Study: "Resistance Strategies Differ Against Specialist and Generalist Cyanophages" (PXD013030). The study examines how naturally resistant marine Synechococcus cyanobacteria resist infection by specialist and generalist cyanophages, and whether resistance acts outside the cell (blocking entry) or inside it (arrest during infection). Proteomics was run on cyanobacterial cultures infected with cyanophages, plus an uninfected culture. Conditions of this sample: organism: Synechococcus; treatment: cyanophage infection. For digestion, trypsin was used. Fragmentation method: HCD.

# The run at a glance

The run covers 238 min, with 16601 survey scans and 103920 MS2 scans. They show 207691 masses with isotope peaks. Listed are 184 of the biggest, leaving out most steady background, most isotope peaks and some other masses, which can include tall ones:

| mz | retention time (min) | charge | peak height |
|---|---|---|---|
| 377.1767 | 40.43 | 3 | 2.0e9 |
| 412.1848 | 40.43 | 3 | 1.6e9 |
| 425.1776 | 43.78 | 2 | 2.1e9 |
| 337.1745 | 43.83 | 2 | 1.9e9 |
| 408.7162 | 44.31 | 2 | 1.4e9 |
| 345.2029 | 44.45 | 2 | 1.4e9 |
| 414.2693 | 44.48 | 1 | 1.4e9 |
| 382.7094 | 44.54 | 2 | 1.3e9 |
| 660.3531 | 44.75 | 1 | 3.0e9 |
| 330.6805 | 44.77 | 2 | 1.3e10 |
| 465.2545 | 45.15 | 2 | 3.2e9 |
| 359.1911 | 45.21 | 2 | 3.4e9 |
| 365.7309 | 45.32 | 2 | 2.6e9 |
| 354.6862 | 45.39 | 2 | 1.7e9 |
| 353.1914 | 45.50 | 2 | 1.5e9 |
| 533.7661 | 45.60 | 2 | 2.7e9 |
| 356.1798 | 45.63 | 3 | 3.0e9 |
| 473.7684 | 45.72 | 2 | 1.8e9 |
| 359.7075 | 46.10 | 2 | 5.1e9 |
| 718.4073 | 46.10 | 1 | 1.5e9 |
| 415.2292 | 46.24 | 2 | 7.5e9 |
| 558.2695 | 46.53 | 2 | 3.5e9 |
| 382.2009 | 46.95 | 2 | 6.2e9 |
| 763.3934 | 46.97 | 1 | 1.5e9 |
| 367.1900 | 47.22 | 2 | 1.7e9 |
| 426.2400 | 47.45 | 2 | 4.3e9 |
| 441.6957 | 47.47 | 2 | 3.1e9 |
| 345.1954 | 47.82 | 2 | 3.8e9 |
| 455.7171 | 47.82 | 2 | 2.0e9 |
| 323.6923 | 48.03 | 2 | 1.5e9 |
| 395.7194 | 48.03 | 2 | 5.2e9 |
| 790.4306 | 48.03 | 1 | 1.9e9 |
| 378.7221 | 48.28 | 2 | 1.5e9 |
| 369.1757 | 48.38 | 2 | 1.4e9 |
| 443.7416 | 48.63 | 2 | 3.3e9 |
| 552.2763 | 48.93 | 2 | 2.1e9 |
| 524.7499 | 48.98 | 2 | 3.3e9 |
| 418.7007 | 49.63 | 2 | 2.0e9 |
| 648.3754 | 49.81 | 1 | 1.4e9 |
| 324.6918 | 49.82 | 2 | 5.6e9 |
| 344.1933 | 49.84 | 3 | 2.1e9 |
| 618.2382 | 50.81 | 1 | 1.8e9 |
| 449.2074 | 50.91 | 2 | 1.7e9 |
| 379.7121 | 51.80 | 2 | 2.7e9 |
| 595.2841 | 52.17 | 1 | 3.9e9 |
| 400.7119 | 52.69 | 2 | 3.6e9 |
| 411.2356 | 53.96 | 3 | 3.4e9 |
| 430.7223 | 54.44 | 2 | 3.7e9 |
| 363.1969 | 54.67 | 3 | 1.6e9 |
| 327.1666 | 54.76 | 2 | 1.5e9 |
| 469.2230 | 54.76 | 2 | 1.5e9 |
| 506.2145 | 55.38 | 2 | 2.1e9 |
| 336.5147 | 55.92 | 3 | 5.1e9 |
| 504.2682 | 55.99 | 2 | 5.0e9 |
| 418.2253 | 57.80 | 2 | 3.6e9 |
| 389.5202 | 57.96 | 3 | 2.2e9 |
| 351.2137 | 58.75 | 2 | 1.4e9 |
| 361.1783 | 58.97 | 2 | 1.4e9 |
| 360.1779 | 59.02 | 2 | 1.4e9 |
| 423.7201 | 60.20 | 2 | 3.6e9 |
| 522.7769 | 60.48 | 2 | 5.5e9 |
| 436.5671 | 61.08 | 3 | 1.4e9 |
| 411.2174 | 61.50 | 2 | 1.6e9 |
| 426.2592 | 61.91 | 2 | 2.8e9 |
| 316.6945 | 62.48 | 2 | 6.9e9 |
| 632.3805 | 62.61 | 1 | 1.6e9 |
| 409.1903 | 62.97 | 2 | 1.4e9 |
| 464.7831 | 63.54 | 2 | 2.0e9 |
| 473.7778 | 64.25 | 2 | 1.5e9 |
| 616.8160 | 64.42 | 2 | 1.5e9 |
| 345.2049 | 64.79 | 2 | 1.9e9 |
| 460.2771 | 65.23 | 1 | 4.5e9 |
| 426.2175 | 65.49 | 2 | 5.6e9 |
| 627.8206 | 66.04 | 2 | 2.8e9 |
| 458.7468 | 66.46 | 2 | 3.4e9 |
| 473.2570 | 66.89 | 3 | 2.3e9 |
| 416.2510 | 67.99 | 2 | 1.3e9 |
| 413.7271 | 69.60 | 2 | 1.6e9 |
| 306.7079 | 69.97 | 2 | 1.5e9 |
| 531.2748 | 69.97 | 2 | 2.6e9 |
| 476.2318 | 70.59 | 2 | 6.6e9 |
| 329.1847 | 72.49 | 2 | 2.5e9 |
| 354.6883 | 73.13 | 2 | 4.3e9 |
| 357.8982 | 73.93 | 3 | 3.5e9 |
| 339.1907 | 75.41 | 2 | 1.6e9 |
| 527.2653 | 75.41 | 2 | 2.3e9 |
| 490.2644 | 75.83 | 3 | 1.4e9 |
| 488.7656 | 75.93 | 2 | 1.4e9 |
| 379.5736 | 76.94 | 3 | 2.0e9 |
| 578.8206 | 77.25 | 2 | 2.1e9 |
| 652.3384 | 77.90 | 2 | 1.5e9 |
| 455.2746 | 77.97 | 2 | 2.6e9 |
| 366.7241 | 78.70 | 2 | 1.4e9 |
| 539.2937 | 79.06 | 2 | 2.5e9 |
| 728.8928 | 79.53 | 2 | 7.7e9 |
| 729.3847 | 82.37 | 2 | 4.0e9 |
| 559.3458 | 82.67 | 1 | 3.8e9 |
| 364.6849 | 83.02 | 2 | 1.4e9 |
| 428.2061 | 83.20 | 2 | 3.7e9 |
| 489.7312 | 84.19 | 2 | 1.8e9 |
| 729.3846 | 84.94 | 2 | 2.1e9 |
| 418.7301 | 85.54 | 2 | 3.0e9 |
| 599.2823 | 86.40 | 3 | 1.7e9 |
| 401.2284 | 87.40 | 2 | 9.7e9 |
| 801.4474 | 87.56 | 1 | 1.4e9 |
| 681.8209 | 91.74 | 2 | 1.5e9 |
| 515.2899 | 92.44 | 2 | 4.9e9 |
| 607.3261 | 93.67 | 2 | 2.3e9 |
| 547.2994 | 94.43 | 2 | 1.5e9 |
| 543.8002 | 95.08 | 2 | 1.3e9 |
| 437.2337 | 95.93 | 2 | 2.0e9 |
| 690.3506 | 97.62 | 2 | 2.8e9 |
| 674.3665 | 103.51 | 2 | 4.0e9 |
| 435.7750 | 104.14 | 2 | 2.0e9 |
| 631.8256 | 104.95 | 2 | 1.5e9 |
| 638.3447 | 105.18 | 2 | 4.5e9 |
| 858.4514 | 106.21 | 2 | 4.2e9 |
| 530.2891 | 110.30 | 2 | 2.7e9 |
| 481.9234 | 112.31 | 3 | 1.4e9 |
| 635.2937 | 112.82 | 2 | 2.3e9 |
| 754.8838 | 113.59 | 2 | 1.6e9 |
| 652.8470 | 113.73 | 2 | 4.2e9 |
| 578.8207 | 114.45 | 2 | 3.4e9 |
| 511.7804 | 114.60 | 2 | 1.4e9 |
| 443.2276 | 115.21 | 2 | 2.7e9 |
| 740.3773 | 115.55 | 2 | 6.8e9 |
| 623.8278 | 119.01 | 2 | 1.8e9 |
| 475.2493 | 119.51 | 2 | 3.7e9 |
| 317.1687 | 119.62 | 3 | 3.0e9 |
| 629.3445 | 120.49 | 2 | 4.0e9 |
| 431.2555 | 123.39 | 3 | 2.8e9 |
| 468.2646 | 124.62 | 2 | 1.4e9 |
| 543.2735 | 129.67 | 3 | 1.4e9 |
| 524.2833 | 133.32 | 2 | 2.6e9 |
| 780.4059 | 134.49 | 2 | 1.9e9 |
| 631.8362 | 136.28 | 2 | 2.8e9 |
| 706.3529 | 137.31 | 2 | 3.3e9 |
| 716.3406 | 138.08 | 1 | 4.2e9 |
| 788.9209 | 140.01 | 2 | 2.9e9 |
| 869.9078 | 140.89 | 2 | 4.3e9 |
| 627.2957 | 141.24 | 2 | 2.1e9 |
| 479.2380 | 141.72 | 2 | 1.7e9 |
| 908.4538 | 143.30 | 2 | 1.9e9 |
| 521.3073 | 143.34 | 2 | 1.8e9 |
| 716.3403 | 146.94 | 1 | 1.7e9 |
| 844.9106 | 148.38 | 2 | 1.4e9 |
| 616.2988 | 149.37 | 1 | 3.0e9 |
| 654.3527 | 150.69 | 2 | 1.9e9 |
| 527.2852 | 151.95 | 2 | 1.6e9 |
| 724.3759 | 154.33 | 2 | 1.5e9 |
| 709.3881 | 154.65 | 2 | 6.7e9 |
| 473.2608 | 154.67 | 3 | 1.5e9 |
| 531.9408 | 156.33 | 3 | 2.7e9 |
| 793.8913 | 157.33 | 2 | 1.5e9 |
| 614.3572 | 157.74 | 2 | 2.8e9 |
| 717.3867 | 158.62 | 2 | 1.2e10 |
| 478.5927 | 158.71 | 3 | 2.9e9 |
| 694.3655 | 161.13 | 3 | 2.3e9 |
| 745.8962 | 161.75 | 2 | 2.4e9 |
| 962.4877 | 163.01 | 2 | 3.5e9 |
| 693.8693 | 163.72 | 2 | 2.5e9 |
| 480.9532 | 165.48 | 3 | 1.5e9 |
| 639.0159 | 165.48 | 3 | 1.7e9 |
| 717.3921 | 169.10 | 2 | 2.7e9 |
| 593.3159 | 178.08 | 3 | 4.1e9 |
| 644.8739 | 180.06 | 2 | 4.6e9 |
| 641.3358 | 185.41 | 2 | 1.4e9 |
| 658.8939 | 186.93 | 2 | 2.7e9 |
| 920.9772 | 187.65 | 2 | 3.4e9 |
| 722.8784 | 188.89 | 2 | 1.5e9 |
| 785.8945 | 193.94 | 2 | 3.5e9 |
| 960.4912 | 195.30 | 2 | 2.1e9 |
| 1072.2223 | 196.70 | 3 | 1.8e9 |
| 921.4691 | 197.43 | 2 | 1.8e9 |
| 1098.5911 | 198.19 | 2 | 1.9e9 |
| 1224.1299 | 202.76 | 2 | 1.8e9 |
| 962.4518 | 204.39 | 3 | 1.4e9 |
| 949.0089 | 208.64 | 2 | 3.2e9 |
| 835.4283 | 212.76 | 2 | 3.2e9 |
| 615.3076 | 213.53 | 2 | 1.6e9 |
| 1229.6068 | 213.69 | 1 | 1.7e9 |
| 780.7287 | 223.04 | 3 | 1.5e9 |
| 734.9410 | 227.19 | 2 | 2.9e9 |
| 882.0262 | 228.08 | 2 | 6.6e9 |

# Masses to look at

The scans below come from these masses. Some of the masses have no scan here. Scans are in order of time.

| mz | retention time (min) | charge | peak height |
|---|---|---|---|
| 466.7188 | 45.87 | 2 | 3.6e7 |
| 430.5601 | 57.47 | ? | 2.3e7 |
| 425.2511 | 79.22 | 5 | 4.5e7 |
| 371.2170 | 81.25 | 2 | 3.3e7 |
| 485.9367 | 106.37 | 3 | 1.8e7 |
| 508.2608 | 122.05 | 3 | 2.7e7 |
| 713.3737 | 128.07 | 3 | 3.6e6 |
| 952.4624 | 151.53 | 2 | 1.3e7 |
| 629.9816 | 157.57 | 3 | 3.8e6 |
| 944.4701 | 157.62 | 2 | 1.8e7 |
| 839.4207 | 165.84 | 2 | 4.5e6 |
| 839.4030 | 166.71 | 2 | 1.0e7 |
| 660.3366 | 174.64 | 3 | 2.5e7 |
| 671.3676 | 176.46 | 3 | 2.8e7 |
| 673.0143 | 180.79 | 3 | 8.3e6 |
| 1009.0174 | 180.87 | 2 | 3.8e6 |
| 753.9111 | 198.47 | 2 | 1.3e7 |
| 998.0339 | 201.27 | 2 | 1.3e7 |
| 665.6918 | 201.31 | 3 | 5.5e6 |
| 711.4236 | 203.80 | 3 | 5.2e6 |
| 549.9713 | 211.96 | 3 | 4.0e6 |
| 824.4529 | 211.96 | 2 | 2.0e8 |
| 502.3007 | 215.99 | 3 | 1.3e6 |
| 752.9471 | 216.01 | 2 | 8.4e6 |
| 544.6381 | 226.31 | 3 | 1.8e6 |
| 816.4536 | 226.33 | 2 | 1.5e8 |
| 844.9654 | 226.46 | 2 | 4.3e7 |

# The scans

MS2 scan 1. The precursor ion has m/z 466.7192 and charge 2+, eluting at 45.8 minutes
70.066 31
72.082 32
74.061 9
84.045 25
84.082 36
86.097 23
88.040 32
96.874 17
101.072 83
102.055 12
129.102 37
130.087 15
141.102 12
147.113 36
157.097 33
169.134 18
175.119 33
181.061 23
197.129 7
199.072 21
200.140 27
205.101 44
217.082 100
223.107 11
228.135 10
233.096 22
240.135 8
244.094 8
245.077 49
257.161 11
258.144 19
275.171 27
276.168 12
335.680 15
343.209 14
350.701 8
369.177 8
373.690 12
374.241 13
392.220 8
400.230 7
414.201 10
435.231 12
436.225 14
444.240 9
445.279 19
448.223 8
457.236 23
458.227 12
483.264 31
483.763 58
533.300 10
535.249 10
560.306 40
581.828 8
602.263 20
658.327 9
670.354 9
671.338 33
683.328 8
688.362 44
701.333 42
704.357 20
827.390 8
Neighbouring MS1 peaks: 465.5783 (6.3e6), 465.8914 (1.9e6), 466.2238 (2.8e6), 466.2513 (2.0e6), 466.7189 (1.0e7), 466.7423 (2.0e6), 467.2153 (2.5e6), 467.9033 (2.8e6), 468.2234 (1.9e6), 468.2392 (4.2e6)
Candidate sequences:
1. DEQDAVQK, confident
Ions assigned: 147.113: y1, 275.171: y2, 374.241: y3, 445.279: y4, 560.306: y5, 688.362: y6, 245.077: b2, 129.102: y1-H2O, 130.087: y1-NH3, 257.161: y2-H2O, 258.144: y2-NH3, 670.354: y6-H2O, 671.338: y6-NH3, 335.680: y6-H2O 2+, 88.040: a1, 217.082: a2, 414.201: int QDAV, 72.082: imm. V, 84.045: imm. E-H2O, 84.082: imm. K-NH3, 101.072: imm. Q, 102.055: imm. E

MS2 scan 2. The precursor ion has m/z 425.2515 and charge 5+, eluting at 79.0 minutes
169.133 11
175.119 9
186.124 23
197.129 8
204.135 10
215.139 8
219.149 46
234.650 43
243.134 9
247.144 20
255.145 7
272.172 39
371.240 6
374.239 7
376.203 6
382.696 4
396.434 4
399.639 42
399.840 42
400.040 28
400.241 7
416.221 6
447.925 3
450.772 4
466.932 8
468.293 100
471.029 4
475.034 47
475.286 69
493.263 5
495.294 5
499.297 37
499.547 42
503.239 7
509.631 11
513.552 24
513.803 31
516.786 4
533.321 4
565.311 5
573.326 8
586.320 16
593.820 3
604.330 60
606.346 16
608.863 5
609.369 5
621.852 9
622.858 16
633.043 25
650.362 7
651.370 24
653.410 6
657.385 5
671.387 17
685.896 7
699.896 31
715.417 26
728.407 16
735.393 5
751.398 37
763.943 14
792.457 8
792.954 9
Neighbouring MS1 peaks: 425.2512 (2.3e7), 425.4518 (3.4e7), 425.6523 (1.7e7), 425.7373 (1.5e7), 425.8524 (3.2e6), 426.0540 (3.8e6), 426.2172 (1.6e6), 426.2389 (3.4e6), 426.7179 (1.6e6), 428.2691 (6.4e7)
Candidate sequences:
1. AGPPTRPTPRPELVGKPVPR, probable
Ions assigned: 175.119: y1, 272.172: y2, 371.240: y3, 186.124: y3 2+, 468.293: y4, 234.650: y4 2+, 653.410: y6, 633.043: y17 3+, 399.639: y18 5+, 255.145: y2-NH3, 650.362: int PPTRPT, 399.840: y18 5+ M+1, 400.040: y18 5+ M+2, 400.241: y18 5+ M+3

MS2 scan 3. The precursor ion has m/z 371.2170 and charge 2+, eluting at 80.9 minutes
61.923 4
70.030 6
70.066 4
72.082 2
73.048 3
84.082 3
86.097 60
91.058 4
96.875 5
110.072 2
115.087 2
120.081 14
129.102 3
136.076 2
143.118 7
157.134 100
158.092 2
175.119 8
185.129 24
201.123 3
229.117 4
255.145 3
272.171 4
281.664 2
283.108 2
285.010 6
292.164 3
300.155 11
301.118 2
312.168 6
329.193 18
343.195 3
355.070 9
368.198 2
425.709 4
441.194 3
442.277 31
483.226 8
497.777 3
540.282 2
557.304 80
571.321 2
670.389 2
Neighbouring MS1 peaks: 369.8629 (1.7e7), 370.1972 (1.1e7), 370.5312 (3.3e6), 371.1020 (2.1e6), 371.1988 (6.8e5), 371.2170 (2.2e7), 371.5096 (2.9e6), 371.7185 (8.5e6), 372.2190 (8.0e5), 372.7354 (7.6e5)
Candidate sequences:
1. AIDLGPR, confident
Ions assigned: 175.119: y1, 272.171: y2, 329.193: y3, 442.277: y4, 557.304: y5, 670.389: y6, 185.129: b2, 300.155: b3, 158.092: y1-NH3, 255.145: y2-NH3, 312.168: y3-NH3, 540.282: y5-NH3, 157.134: a2, 201.123: int ID-CO, 229.117: int ID, 70.066: imm. P, 86.097: imm. L/I

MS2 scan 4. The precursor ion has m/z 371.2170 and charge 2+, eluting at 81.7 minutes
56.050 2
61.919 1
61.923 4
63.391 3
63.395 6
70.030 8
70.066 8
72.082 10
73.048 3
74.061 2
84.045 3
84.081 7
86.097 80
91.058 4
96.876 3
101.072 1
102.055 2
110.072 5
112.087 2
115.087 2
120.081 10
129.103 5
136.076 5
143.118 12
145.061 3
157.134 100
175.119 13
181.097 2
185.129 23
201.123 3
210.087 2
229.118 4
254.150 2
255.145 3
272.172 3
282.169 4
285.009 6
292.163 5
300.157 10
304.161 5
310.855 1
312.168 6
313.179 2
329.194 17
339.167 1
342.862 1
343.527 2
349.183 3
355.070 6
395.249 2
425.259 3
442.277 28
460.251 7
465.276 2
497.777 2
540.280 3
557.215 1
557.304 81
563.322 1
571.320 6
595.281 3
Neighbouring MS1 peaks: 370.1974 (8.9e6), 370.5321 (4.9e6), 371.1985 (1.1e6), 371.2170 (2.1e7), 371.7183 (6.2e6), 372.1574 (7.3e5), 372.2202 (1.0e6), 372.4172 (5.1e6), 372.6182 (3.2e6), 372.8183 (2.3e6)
Same precursor as scan 3. Recurring here: that scan's b2, b3, y1, y2, y3, y4 and y5.
Candidate sequences:
1. AIDLGPR, confident
Ions assigned: 175.119: y1, 272.172: y2, 329.194: y3, 442.277: y4, 557.304: y5, 185.129: b2, 300.157: b3, 255.145: y2-NH3, 312.168: y3-NH3, 540.280: y5-NH3, 157.134: a2, 201.123: int ID-CO, 229.118: int ID, 70.066: imm. P, 86.097: imm. L/I, 112.087: imm. R-NH3

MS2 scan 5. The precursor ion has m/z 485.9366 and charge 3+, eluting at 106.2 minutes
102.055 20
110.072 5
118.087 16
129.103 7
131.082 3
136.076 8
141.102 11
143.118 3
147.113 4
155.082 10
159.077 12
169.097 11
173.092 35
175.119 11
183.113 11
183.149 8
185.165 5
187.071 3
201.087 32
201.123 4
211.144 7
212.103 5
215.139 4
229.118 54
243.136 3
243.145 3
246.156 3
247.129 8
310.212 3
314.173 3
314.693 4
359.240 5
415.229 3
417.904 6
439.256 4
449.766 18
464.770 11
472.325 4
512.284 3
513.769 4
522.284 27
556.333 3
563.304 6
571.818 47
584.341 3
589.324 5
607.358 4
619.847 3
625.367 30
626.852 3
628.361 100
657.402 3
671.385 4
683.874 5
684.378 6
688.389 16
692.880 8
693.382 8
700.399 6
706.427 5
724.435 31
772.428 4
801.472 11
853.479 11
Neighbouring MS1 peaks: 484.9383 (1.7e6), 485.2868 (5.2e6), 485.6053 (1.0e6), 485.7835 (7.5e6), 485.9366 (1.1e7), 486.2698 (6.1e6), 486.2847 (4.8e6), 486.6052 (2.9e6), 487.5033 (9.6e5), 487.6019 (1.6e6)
Candidate sequences:
1. AELVDRDGQLLAR, confident
Ions assigned: 175.119: y1, 246.156: y2, 359.240: y3, 472.325: y4, 657.402: y6, 772.428: y7, 464.770: y8 2+, 522.284: y9 2+, 571.818: y10 2+, 628.361: y11 2+, 692.880: y12 2+, 201.087: b2, 314.173: b3, 513.769: y9-NH3 2+, 563.304: y10-NH3 2+, 619.847: y11-NH3 2+, 683.874: y12-H2O 2+, 173.092: a2, 215.139: int EL-CO, 243.136: int EL, 102.055: imm. E, 684.378: y12-H2O 2+ M+1, 693.382: y12 2+ M+1

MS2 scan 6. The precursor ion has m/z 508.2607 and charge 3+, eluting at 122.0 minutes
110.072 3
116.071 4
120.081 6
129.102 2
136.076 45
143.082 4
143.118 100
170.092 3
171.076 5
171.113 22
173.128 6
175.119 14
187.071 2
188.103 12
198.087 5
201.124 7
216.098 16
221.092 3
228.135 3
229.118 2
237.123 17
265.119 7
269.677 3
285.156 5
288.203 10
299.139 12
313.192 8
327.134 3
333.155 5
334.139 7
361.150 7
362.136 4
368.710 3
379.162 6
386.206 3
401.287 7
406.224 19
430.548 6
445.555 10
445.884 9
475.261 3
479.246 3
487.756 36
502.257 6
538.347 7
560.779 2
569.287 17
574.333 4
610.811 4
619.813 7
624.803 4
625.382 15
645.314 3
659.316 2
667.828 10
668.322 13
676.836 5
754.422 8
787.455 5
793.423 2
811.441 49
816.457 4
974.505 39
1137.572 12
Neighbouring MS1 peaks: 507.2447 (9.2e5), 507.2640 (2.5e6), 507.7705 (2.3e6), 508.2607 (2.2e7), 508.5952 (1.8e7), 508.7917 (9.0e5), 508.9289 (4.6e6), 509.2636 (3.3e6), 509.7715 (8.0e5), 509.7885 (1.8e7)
Candidate sequences:
1. GLNTYYGESHILR, confident
Ions assigned: 175.119: y1, 288.203: y2, 401.287: y3, 538.347: y4, 269.677: y4 2+, 625.382: y5, 313.192: y5 2+, 754.422: y6, 811.441: y7, 406.224: y7 2+, 974.505: y8, 487.756: y8 2+, 1137.572: y9, 569.287: y9 2+, 619.813: y10 2+, 676.836: y11 2+, 171.113: b2, 285.156: b3, 386.206: b4, 368.710: y6-H2O 2+, 479.246: y8-NH3 2+, 560.779: y9-NH3 2+, 610.811: y10-H2O 2+, 667.828: y11-H2O 2+, 668.322: y11-NH3 2+, 143.118: a2, 502.257: p-H2O 3+, 187.071: int GE, 188.103: int NT-CO, 198.087: int NT-H2O, 216.098: int NT, 221.092: int YG, 228.135: int LN, 237.123: int TY-CO, 265.119: int TY, 299.139: int YY-CO, 327.134: int YY, 361.150: int NTY-H2O, 379.162: int NTY, 110.072: imm. H, 136.076: imm. Y

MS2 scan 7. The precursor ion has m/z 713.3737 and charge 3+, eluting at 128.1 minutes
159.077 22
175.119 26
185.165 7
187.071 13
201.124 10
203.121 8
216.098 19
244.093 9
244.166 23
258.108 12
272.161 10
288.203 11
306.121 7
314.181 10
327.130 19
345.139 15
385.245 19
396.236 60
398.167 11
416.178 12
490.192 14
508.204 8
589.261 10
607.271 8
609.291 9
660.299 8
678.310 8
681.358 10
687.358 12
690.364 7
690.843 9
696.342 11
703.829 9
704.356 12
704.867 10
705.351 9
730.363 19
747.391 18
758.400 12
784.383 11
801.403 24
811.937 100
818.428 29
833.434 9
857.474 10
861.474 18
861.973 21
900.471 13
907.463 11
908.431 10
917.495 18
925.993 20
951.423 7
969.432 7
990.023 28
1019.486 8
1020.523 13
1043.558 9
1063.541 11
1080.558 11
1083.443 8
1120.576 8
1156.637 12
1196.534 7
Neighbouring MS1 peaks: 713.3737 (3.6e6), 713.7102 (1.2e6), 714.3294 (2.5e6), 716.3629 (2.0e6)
Candidate sequences:
1. SAGAEVPFIRPSELSGHSAPK picked at isotope +1, probable
Ions assigned: 244.166: y2, 811.937: y15 2+, 861.474: y16 2+, 925.993: y17 2+, 990.023: y19 2+, 159.077: b2, 216.098: b3, 416.178: b5, 907.463: y9-H2O, 681.358: y13-NH3 2+, 398.167: b5-H2O, 258.108: int GAE, 861.973: y16 2+ M+1

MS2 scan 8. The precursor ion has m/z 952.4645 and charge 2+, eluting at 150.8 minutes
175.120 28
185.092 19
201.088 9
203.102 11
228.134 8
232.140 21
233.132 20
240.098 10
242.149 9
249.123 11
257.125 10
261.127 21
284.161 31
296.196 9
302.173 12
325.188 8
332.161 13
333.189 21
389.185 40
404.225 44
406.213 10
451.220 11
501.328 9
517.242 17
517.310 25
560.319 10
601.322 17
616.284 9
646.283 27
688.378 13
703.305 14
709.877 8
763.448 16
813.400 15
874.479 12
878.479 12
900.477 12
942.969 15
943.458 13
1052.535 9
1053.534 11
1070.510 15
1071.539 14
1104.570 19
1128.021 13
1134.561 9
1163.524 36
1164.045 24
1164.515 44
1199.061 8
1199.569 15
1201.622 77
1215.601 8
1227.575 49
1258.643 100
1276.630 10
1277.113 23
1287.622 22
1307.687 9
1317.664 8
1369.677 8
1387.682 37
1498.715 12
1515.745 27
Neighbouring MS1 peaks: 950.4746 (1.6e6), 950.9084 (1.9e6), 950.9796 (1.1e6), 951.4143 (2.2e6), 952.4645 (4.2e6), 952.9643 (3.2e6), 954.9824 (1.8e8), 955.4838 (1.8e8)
Candidate sequences:
1. M(ox)LQQEGPPEDFVIATGR, confident
Ions assigned: 175.120: y1, 232.140: y2, 333.189: y3, 404.225: y4, 517.310: y5, 763.448: y7, 878.479: y8, 1104.570: y10, 1201.622: y11, 601.322: y11 2+, 1258.643: y12, 1387.682: y13, 1515.745: y14, 261.127: b2, 389.185: b3, 517.242: b4, 646.283: b5, 703.305: b6, 1369.677: y13-H2O, 1498.715: y14-NH3, 813.400: y15-H2O 2+, 325.188: b3-CH4SO, 233.132: a2, 943.458: p-H2O 2+, 242.149: int LQ, 257.125: int QQ

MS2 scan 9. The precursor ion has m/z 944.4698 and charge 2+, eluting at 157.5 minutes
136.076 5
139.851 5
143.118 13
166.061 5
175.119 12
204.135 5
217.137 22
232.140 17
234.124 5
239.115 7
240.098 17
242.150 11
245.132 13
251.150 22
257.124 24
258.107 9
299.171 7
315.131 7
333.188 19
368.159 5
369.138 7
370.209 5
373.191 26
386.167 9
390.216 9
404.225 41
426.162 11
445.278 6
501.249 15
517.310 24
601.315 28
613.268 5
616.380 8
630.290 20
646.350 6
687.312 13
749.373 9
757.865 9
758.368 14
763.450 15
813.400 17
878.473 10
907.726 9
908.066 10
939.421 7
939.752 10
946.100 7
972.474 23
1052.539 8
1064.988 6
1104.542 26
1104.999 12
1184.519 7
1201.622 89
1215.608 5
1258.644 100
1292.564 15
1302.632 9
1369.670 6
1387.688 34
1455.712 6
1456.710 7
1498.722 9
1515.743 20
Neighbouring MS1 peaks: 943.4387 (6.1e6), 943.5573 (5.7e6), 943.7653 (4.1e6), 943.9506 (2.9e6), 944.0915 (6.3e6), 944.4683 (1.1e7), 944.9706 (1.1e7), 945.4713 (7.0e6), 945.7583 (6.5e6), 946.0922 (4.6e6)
Compared with scan 8, the neutral mass is about 15.99 Da lighter. Recurring here: that scan's y5, y7, y8, y11, y11 2+, y12, y13 and y14. Moved by the same mass: that scan's b2 to 245.132, b3 to 373.191, b4 to 501.249, b5 to 630.290, b6 to 687.312.
Candidate sequences:
1. MLQQEGPPEDFVIATGR, confident
Ions assigned: 175.119: y1, 232.140: y2, 333.188: y3, 404.225: y4, 517.310: y5, 616.380: y6, 763.450: y7, 878.473: y8, 1201.622: y11, 601.315: y11 2+, 1258.644: y12, 1387.688: y13, 1515.743: y14, 758.368: y14 2+, 245.132: b2, 373.191: b3, 501.249: b4, 630.290: b5, 687.312: b6, 1369.670: y13-H2O, 1498.722: y14-NH3, 749.373: y14-H2O 2+, 813.400: y15-H2O 2+, 613.268: b5-NH3, 217.137: a2, 240.098: int QE-H2O, 242.150: int LQ, 257.124: int QQ, 258.107: int QE, 315.131: int QEG, 368.159: int QQE-H2O, 370.209: int LQQ, 386.167: int QQE

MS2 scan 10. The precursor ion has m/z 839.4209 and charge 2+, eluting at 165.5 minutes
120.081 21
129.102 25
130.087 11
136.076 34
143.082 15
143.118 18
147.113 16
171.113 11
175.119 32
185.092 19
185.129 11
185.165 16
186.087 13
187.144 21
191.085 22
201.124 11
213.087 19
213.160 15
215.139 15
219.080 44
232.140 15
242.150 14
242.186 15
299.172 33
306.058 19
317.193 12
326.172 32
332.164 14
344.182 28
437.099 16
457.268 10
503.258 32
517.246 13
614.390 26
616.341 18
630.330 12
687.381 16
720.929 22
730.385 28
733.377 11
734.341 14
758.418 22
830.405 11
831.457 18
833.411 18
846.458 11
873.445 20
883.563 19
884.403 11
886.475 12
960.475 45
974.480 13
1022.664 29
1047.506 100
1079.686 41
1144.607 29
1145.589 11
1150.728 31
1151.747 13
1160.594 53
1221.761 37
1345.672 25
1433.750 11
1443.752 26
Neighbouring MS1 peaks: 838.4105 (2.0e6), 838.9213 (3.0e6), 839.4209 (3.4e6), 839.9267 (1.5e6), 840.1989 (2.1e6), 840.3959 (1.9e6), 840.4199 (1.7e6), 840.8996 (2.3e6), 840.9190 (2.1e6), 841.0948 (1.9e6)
Candidate sequences:
1. SMLGQLSSDAALGEAAR picked at isotope +1, confident
Ions assigned: 175.119: y1, 317.193: y3, 503.258: y5, 616.341: y6, 687.381: y7, 758.418: y8, 873.445: y9, 960.475: y10, 1047.506: y11, 1160.594: y12, 1345.672: y14, 219.080: b2, 332.164: b3, 517.246: b5, 630.330: b6, 191.085: a2, 830.405: p-NH3 2+, 242.150: int ALG, 299.172: int LGQ

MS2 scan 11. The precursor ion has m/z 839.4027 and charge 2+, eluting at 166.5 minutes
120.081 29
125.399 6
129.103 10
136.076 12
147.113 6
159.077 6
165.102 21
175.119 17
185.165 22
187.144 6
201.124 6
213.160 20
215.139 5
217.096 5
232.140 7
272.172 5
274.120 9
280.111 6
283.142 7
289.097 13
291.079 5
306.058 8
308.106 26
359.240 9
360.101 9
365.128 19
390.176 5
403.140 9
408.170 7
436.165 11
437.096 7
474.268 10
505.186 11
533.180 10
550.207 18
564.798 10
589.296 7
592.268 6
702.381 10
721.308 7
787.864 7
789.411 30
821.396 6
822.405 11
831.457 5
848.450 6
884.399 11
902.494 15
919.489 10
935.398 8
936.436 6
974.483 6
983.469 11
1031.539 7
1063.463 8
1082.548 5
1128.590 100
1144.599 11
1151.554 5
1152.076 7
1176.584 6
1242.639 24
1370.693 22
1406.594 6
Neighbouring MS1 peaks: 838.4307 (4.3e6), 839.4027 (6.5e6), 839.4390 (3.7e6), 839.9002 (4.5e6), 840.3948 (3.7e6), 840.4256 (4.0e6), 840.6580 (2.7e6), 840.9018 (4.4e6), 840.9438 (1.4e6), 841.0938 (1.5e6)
Candidate sequences:
1. FC(cam)GANPELSLDDALR, confident
Ions assigned: 175.119: y1, 359.240: y3, 474.268: y4, 589.296: y5, 702.381: y6, 789.411: y7, 902.494: y8, 1031.539: y9, 1128.590: y10, 564.798: y10 2+, 1242.639: y11, 1370.693: y13, 308.106: b2, 365.128: b3, 436.165: b4, 550.207: b5, 533.180: b5-NH3, 280.111: a2, 408.170: a4, 201.124: int LS, 283.142: int ANP, 289.097: int C(cam)GA, 403.140: int C(cam)GAN, 120.081: imm. F

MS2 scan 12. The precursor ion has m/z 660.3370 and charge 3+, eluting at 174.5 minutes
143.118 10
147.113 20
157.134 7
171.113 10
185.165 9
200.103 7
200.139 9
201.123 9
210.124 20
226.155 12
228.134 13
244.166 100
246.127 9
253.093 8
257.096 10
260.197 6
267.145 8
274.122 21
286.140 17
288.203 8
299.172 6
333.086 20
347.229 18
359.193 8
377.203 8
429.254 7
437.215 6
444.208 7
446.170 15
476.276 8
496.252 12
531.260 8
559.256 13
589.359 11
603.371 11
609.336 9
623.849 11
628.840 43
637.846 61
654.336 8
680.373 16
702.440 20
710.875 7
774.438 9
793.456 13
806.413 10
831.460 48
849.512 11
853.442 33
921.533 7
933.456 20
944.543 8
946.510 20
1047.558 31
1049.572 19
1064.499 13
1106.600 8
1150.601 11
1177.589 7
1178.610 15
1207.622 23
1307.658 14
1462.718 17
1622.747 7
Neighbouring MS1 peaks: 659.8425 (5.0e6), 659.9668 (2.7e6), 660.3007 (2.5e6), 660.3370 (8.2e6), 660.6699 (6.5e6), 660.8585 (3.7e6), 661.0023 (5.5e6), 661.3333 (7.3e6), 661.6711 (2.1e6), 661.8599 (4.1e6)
Candidate sequences:
1. IC(cam)GDLLEEGAQLAIHDPK, confident
Ions assigned: 147.113: y1, 244.166: y2, 359.193: y3, 496.252: y4, 609.336: y5, 680.373: y6, 793.456: y7, 1049.572: y10, 1178.610: y11, 1307.658: y12, 654.336: y12 2+, 710.875: y13 2+, 853.442: y16 2+, 933.456: y17 2+, 274.122: b2, 446.170: b4, 559.256: b5, 226.155: y2-H2O, 246.127: a2, 531.260: a5, 286.140: int GDL, 333.086: int C(cam)GD, 437.215: int AIHD
Probable second peptide in the scan: LGGDEFVLLTEK, charge 2, m/z 660.86; its peaks: 171.113: b2, 228.134: b3, 377.203: y3, 603.371: y5, 702.440: y6, 849.512: y7, 1150.601: y10, 1207.622: y11

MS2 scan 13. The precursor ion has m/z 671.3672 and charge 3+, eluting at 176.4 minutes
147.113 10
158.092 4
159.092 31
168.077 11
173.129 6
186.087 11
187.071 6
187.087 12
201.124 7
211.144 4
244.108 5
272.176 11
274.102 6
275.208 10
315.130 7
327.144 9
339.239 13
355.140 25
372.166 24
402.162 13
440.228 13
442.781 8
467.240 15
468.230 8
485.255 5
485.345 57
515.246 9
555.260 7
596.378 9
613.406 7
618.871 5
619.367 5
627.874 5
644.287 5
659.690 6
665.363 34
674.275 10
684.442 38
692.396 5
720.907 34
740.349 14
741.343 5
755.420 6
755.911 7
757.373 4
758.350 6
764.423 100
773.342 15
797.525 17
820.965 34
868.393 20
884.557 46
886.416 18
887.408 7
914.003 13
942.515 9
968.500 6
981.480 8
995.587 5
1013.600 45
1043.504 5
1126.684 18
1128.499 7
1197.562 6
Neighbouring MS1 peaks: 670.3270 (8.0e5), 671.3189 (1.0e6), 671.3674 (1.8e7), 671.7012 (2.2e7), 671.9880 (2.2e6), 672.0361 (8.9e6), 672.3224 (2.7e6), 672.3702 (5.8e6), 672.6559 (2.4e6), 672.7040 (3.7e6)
Candidate sequences:
1. QGWISGEQLESLAQPLKK, confident
Ions assigned: 147.113: y1, 275.208: y2, 485.345: y4, 613.406: y5, 684.442: y6, 797.525: y7, 884.557: y8, 442.781: y8 2+, 1013.600: y9, 1126.684: y10, 627.874: y11 2+, 692.396: y12 2+, 720.907: y13 2+, 764.423: y14 2+, 820.965: y15 2+, 914.003: y16 2+, 942.515: y17 2+, 186.087: b2, 372.166: b3, 485.255: b4, 758.350: b7, 596.378: y5-NH3, 995.587: y9-H2O, 618.871: y11-H2O 2+, 619.367: y11-NH3 2+, 755.420: y14-H2O 2+, 755.911: y14-NH3 2+, 168.077: b2-H2O, 355.140: b3-NH3, 467.240: b4-H2O, 555.260: b5-NH3, 868.393: b8-H2O, 981.480: b9-H2O, 1197.562: b11-H2O, 158.092: a2, 665.363: p-H2O 3+, 173.129: int IS-CO, 187.071: int GE, 201.124: int IS, 211.144: int PL, 244.108: int GW, 274.102: int SGE, 315.130: int GEQ, 339.239: int PLK, 402.162: int SGEQ, 159.092: imm. W

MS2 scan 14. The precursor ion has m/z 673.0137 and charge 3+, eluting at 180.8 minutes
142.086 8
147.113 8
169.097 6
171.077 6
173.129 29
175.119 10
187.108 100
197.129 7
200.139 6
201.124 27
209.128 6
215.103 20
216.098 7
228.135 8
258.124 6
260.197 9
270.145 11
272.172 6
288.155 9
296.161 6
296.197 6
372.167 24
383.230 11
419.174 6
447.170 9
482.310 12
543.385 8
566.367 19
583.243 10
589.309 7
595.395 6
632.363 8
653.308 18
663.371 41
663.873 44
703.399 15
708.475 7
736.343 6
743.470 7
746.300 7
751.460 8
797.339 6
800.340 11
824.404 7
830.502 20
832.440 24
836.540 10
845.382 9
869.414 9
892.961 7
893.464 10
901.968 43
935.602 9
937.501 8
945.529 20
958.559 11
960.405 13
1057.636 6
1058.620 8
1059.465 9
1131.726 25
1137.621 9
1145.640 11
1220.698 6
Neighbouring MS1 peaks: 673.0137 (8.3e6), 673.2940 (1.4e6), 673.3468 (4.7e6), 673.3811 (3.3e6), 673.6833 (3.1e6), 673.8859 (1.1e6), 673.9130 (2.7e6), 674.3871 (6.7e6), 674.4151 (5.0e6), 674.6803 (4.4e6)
Candidate sequences:
1. DVGSETHAYVQSAELAVLK, confident
Ions assigned: 147.113: y1, 260.197: y2, 543.385: y5, 743.470: y7, 830.502: y8, 958.559: y9, 1057.636: y10, 1220.698: y11, 901.968: y17 2+, 215.103: b2, 797.339: b8, 960.405: b9, 1059.465: b10, 892.961: y17-H2O 2+, 893.464: y17-NH3 2+, 187.108: a2, 372.167: int HAY

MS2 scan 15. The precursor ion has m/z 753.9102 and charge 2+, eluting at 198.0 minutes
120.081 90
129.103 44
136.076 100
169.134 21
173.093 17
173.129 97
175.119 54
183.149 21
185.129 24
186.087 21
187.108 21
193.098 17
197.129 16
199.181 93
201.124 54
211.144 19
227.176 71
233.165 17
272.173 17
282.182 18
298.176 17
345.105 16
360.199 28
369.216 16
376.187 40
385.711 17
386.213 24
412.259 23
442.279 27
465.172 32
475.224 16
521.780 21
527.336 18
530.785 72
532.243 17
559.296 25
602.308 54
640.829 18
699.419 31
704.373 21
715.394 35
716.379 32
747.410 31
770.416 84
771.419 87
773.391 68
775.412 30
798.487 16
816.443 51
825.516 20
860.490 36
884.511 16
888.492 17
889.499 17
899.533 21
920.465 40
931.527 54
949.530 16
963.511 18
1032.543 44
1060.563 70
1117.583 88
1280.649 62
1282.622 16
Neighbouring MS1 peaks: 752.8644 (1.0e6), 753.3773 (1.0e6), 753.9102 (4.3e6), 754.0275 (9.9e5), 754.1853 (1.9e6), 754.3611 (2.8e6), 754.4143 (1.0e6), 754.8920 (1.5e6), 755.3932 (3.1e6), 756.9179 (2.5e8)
Candidate sequences:
1. LLYGPFTIC(cam)GPLR, confident
Ions assigned: 175.119: y1, 442.279: y4, 602.308: y5, 715.394: y6, 816.443: y7, 963.511: y8, 1060.563: y9, 530.785: y9 2+, 1117.583: y10, 559.296: y10 2+, 1280.649: y11, 640.829: y11 2+, 227.176: b2, 521.780: y9-H2O 2+, 199.181: a2, 183.149: int PL-CO, 211.144: int PL, 120.081: imm. F, 136.076: imm. Y

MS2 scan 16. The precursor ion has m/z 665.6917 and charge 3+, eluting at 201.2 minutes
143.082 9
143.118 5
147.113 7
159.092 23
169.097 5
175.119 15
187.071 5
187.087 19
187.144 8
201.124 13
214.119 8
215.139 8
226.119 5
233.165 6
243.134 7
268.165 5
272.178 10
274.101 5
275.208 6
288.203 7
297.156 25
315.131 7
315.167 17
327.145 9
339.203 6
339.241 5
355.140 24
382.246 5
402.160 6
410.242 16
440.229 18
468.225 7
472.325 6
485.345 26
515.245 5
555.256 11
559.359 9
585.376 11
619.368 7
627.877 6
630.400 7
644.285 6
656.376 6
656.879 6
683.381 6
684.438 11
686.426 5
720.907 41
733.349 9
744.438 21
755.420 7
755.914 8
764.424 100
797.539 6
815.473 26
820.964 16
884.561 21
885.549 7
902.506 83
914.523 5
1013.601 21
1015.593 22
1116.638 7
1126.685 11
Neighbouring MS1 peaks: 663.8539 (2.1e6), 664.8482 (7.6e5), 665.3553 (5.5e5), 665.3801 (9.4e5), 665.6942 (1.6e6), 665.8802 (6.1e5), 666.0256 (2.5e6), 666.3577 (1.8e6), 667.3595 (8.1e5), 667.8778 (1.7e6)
Against scan 13, this peptide measures about 17.03 Da lighter. The peaks in common include that scan's y6, y8, y9, y10, y11 2+, y13 2+, y14 2+ and y15 2+. Shifted by that mass: scan 13's b3 to 355.140, b4 to 468.225.
Candidate sequences:
1. (pyro)-QGWISGEQLESLAQPLKK, confident
Ions assigned: 147.113: y1, 275.208: y2, 485.345: y4, 684.438: y6, 884.561: y8, 1013.601: y9, 1126.685: y10, 627.877: y11 2+, 720.907: y13 2+, 764.424: y14 2+, 820.964: y15 2+, 355.140: b3, 468.225: b4, 555.256: b5, 619.368: y11-NH3 2+, 755.420: y14-H2O 2+, 755.914: y14-NH3 2+, 327.145: a3, 440.229: a4, 187.071: int GE, 201.124: int IS, 215.139: int LE-CO, 226.119: int QP, 243.134: int LE, 297.156: int AQP, 315.131: int GEQ, 339.203: int QPL, 339.241: int PLK, 402.160: int SGEQ, 410.242: int LAQP, 159.092: imm. W
Probable second peptide in the scan: AAATISANASAIIR, charge 2, m/z 665.38; its peaks: 143.082: b2, 175.119: y1, 214.119: b3, 288.203: y2, 315.167: b4, 472.325: y4, 559.359: y5, 744.438: y7, 815.473: y8, 902.506: y9, 1015.593: y10, 1116.638: y11

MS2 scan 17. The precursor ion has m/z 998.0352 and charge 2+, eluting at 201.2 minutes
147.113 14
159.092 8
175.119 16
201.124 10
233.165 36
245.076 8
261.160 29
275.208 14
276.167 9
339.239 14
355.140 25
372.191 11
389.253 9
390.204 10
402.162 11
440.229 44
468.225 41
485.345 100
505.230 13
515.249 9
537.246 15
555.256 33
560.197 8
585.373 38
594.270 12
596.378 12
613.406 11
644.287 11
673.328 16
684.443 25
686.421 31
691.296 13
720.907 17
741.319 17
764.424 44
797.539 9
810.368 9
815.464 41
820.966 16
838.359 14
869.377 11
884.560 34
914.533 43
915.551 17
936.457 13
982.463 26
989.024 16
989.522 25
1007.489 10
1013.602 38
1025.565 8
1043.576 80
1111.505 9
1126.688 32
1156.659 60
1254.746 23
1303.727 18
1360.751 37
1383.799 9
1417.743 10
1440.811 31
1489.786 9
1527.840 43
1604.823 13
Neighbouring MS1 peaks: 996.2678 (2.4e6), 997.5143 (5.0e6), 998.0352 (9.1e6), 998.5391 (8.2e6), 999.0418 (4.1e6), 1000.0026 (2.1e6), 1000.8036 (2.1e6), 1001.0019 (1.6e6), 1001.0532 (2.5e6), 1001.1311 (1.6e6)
Same neutral mass as scan 16, in a different charge state and at about the same time. Shared peaks include scan 16's y4, y6, y8, y9, y10, y13 2+, y14 2+ and y15 2+.
Candidate sequences:
1. (pyro)-QGWISGEQLESLAQPLKK, confident
Ions assigned: 147.113: y1, 275.208: y2, 485.345: y4, 613.406: y5, 684.443: y6, 884.560: y8, 1013.602: y9, 1126.688: y10, 1254.746: y11, 1383.799: y12, 1440.811: y13, 720.907: y13 2+, 1527.840: y14, 764.424: y14 2+, 820.966: y15 2+, 355.140: b3, 468.225: b4, 555.256: b5, 741.319: b7, 869.377: b8, 982.463: b9, 1111.505: b10, 596.378: y5-NH3, 537.246: b5-H2O, 594.270: b6-H2O, 440.229: a4, 989.024: p-H2O 2+, 989.522: p-NH3 2+, 201.124: int IS, 339.239: int PLK, 402.162: int SGEQ, 159.092: imm. W
Probable second peptide in the scan: FLEDEGFIEVETPVLTR, charge 2, m/z 997.51; its peaks: 175.119: y1, 261.160: b2, 276.167: y2, 389.253: y3, 390.204: b3, 505.230: b4, 585.373: y5, 686.421: y6, 691.296: b6, 815.464: y7, 838.359: b7, 914.533: y8, 1043.576: y9, 1156.659: y10, 1303.727: y11, 1360.751: y12, 1489.786: y13, 1604.823: y14

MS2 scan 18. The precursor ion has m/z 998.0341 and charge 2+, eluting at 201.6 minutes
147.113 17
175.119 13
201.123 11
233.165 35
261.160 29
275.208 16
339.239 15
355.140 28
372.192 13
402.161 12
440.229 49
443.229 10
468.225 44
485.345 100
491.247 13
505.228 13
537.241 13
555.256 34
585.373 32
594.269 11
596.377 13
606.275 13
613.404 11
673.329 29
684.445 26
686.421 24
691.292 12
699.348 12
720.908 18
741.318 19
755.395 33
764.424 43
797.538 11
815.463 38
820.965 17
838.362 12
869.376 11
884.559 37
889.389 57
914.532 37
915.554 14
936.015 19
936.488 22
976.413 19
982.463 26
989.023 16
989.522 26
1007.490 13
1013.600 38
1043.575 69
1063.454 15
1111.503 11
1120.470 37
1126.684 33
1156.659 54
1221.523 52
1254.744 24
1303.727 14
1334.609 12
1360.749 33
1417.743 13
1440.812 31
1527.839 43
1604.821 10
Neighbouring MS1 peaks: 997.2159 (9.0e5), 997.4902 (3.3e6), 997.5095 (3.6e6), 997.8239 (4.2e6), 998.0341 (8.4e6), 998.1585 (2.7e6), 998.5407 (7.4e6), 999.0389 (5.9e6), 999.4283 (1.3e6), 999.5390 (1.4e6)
Same neutral mass as scan 16, in a different charge state and at about the same time. Recurring here: scan 16's y4, y6, y8, y9, y10, y13 2+, y14 2+ and y15 2+.
Candidate sequences:
1. (pyro)-QGWISGEQLESLAQPLKK, confident
Ions assigned: 147.113: y1, 275.208: y2, 485.345: y4, 613.404: y5, 684.445: y6, 884.559: y8, 1013.600: y9, 1126.684: y10, 1254.744: y11, 1440.812: y13, 720.908: y13 2+, 1527.839: y14, 764.424: y14 2+, 820.965: y15 2+, 355.140: b3, 468.225: b4, 555.256: b5, 741.318: b7, 869.376: b8, 982.463: b9, 1111.503: b10, 596.377: y5-NH3, 537.241: b5-H2O, 594.269: b6-H2O, 440.229: a4, 989.023: p-H2O 2+, 989.522: p-NH3 2+, 201.123: int IS, 339.239: int PLK, 402.161: int SGEQ

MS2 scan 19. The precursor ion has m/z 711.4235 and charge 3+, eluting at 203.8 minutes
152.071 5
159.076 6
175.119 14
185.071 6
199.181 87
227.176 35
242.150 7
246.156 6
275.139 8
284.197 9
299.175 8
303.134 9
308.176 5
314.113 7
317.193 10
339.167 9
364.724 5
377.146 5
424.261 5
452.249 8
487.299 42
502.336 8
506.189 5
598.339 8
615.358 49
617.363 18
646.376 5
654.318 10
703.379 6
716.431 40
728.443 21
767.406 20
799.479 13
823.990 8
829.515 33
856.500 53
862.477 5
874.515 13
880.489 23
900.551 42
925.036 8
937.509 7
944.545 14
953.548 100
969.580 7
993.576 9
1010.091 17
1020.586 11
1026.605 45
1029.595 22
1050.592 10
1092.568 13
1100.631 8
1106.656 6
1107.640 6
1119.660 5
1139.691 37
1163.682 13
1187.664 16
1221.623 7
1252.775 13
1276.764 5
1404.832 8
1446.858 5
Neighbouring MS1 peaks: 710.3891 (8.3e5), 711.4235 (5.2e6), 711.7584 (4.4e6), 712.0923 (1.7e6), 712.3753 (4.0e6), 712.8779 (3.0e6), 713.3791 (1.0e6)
Candidate sequences:
1. LLGTTSLGHIIGIGAIQGLAAR, confident
Ions assigned: 175.119: y1, 246.156: y2, 317.193: y3, 487.299: y5, 615.358: y6, 728.443: y7, 364.724: y7 2+, 799.479: y8, 856.500: y9, 969.580: y10, 1026.605: y11, 1139.691: y12, 1252.775: y13, 1446.858: y15, 823.990: y17 2+, 874.515: y18 2+, 925.036: y19 2+, 953.548: y20 2+, 1010.091: y21 2+, 227.176: b2, 284.197: b3, 880.489: b9, 993.576: b10, 1106.656: b11, 1163.682: b12, 1276.764: b13, 1404.832: b15, 944.545: y20-H2O 2+, 862.477: b9-H2O, 199.181: a2, 159.076: int GT, 242.150: int IQ

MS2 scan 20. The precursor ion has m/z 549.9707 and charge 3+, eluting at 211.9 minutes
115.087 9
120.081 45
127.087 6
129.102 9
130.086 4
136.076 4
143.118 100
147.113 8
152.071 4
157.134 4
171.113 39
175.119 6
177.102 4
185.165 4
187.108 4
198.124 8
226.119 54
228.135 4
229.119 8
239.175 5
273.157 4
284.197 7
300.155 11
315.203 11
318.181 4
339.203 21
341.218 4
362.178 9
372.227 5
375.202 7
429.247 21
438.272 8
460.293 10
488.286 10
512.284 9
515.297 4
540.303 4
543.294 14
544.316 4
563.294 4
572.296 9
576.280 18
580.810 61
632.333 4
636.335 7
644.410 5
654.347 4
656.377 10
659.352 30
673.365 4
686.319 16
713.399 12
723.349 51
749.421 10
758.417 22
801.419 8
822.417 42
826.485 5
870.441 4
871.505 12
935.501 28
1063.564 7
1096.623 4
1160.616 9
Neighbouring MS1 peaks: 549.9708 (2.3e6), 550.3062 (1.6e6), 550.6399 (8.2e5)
Candidate sequences:
1. GILGFPQIVFM(ox)GGPAK, confident
Ions assigned: 147.113: y1, 315.203: y3, 372.227: y4, 429.247: y5, 576.280: y6, 723.349: y7, 362.178: y7 2+, 822.417: y8, 935.501: y9, 1063.564: y10, 1160.616: y11, 580.810: y11 2+, 654.347: y12 2+, 171.113: b2, 284.197: b3, 341.218: b4, 488.286: b5, 713.399: b7, 826.485: b8, 129.102: y1-H2O, 130.086: y1-NH3, 512.284: y6-CH4SO, 659.352: y7-CH4SO, 758.417: y8-CH4SO, 871.505: y9-CH4SO, 1096.623: y11-CH4SO, 572.296: y11-NH3 2+, 143.118: a2, 460.293: a5, 198.124: int PQ-CO, 226.119: int PQ, 318.181: int LGF, 339.203: int PQI, 438.272: int PQIV, 120.081: imm. F

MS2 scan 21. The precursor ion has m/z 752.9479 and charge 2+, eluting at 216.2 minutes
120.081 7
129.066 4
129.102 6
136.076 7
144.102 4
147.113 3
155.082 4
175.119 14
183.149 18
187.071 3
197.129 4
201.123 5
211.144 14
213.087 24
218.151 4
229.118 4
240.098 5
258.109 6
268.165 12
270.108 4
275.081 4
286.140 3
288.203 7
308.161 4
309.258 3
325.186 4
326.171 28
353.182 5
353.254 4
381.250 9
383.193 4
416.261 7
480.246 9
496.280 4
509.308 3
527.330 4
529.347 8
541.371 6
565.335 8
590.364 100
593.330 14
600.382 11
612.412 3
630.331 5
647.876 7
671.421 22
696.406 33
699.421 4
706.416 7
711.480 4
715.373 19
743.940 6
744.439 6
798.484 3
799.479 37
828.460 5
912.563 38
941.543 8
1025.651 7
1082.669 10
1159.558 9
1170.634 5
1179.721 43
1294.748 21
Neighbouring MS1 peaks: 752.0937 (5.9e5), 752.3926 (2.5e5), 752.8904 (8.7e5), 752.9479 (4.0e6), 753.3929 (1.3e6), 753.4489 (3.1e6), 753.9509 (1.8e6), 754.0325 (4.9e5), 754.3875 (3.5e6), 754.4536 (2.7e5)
Candidate sequences:
1. LPDPGLLQAALQLR, confident
Ions assigned: 175.119: y1, 288.203: y2, 416.261: y3, 529.347: y4, 600.382: y5, 671.421: y6, 799.479: y7, 912.563: y8, 1025.651: y9, 1082.669: y10, 1179.721: y11, 590.364: y11 2+, 1294.748: y12, 647.876: y12 2+, 696.406: y13 2+, 211.144: b2, 326.171: b3, 480.246: b5, 593.330: b6, 706.416: b7, 308.161: b3-H2O, 183.149: a2, 565.335: a6, 743.940: p-H2O 2+, 744.439: p-NH3 2+, 155.082: int PG, 213.087: int PD, 268.165: int PGL, 270.108: int DPG, 381.250: int PGLL, 383.193: int DPGL, 509.308: int PGLLQ

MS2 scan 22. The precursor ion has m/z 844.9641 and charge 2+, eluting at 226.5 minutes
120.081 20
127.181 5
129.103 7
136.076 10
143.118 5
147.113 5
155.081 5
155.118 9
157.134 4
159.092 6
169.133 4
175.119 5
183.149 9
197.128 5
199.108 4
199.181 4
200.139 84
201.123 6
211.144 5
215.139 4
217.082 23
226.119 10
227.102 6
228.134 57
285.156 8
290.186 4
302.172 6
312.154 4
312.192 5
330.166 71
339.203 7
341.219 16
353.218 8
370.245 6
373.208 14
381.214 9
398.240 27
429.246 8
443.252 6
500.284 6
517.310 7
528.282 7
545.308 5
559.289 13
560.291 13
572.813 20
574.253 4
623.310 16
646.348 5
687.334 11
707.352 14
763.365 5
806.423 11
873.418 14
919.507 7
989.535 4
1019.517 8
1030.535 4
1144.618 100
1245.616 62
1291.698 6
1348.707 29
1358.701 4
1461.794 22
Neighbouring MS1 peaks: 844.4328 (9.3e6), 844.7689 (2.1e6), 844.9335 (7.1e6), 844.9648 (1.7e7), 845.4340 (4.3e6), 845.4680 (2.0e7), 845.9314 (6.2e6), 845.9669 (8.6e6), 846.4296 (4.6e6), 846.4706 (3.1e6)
Candidate sequences:
1. (cam)-GILGFPQIVFMGGPAK, likely
Ions assigned: 147.113: y1, 429.246: y5, 560.291: y6, 707.352: y7, 806.423: y8, 919.507: y9, 1144.618: y11, 572.813: y11 2+, 1291.698: y12, 646.348: y12 2+, 1348.707: y13, 1461.794: y14, 228.134: b2, 341.219: b3, 398.240: b4, 545.308: b5, 129.103: y1-H2O, 201.123: y2-NH3, 1030.535: y10-NH3, 200.139: a2, 370.245: a4, 517.310: a5, 155.081: int GP, 226.119: int PQ, 339.203: int PQI, 120.081: imm. F

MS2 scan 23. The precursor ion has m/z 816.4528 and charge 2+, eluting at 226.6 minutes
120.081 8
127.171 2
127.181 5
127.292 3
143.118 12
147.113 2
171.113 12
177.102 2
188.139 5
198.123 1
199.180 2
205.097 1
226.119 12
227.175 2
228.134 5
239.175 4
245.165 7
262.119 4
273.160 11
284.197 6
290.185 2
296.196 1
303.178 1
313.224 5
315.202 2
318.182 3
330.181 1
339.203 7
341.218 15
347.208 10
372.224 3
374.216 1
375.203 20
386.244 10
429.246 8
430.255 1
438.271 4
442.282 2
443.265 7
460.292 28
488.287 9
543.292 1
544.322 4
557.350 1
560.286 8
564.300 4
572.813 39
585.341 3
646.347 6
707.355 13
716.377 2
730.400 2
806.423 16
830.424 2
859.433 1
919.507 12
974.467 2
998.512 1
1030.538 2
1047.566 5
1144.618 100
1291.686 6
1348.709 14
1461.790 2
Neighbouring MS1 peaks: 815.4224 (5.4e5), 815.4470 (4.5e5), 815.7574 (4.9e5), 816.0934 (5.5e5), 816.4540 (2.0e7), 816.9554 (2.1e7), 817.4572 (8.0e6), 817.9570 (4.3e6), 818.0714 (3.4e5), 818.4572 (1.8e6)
Relative to scan 20, this peptide measures about 16.00 Da lighter. Recurring here: that scan's b2, b3, b4, b5, y1, y3, y4 and y5. Shifted by that mass: that scan's y6 to 560.286, y7 to 707.355, y8 to 806.423, y9 to 919.507, y10 to 1047.566.
Candidate sequences:
1. GILGFPQIVFMGGPAK, confident
Ions assigned: 147.113: y1, 315.202: y3, 372.224: y4, 429.246: y5, 560.286: y6, 707.355: y7, 806.423: y8, 919.507: y9, 1047.566: y10, 1144.618: y11, 572.813: y11 2+, 1291.686: y12, 646.347: y12 2+, 1348.709: y13, 1461.790: y14, 171.113: b2, 284.197: b3, 341.218: b4, 488.287: b5, 585.341: b6, 1030.538: y10-NH3, 564.300: y11-NH3 2+, 143.118: a2, 313.224: a4, 460.292: a5, 177.102: int GF-CO, 198.123: int PQ-CO, 199.180: int IL-CO, 205.097: int GF, 226.119: int PQ, 227.175: int IL, 318.182: int LGF, 339.203: int PQI, 438.271: int PQIV, 716.377: int PQIVFM, 120.081: imm. F

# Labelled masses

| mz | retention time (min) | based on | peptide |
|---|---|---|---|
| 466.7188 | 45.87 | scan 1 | DEQDAVQK |
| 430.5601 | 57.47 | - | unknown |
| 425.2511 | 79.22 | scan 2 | AGPPTRPTPRPELVGKPVPR |
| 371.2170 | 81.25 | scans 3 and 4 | AIDLGPR |
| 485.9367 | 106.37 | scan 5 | AELVDRDGQLLAR |
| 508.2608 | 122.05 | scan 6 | GLNTYYGESHILR |
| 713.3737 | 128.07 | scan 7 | SAGAEVPFIRPSELSGHSAPK picked at isotope +1 |
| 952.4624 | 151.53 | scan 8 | M(ox)LQQEGPPEDFVIATGR |
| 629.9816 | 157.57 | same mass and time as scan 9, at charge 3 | MLQQEGPPEDFVIATGR |
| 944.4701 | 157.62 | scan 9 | MLQQEGPPEDFVIATGR |
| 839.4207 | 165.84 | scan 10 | SMLGQLSSDAALGEAAR picked at isotope +1 |
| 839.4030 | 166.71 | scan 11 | FC(cam)GANPELSLDDALR |
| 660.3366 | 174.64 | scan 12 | IC(cam)GDLLEEGAQLAIHDPK |
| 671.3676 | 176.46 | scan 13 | QGWISGEQLESLAQPLKK |
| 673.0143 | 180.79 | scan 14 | DVGSETHAYVQSAELAVLK |
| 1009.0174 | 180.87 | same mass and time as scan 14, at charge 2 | DVGSETHAYVQSAELAVLK |
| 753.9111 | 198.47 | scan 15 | LLYGPFTIC(cam)GPLR |
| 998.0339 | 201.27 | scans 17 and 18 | (pyro)-QGWISGEQLESLAQPLKK |
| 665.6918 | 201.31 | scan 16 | (pyro)-QGWISGEQLESLAQPLKK |
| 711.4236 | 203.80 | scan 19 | LLGTTSLGHIIGIGAIQGLAAR |
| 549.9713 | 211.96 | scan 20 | GILGFPQIVFM(ox)GGPAK |
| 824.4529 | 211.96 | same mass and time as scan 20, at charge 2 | GILGFPQIVFM(ox)GGPAK |
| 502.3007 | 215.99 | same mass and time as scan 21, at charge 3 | LPDPGLLQAALQLR |
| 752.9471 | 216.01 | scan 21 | LPDPGLLQAALQLR |
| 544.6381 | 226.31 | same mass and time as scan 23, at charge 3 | GILGFPQIVFMGGPAK |
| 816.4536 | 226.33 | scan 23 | GILGFPQIVFMGGPAK |
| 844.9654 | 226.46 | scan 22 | (cam)-GILGFPQIVFMGGPAK (uncertain) |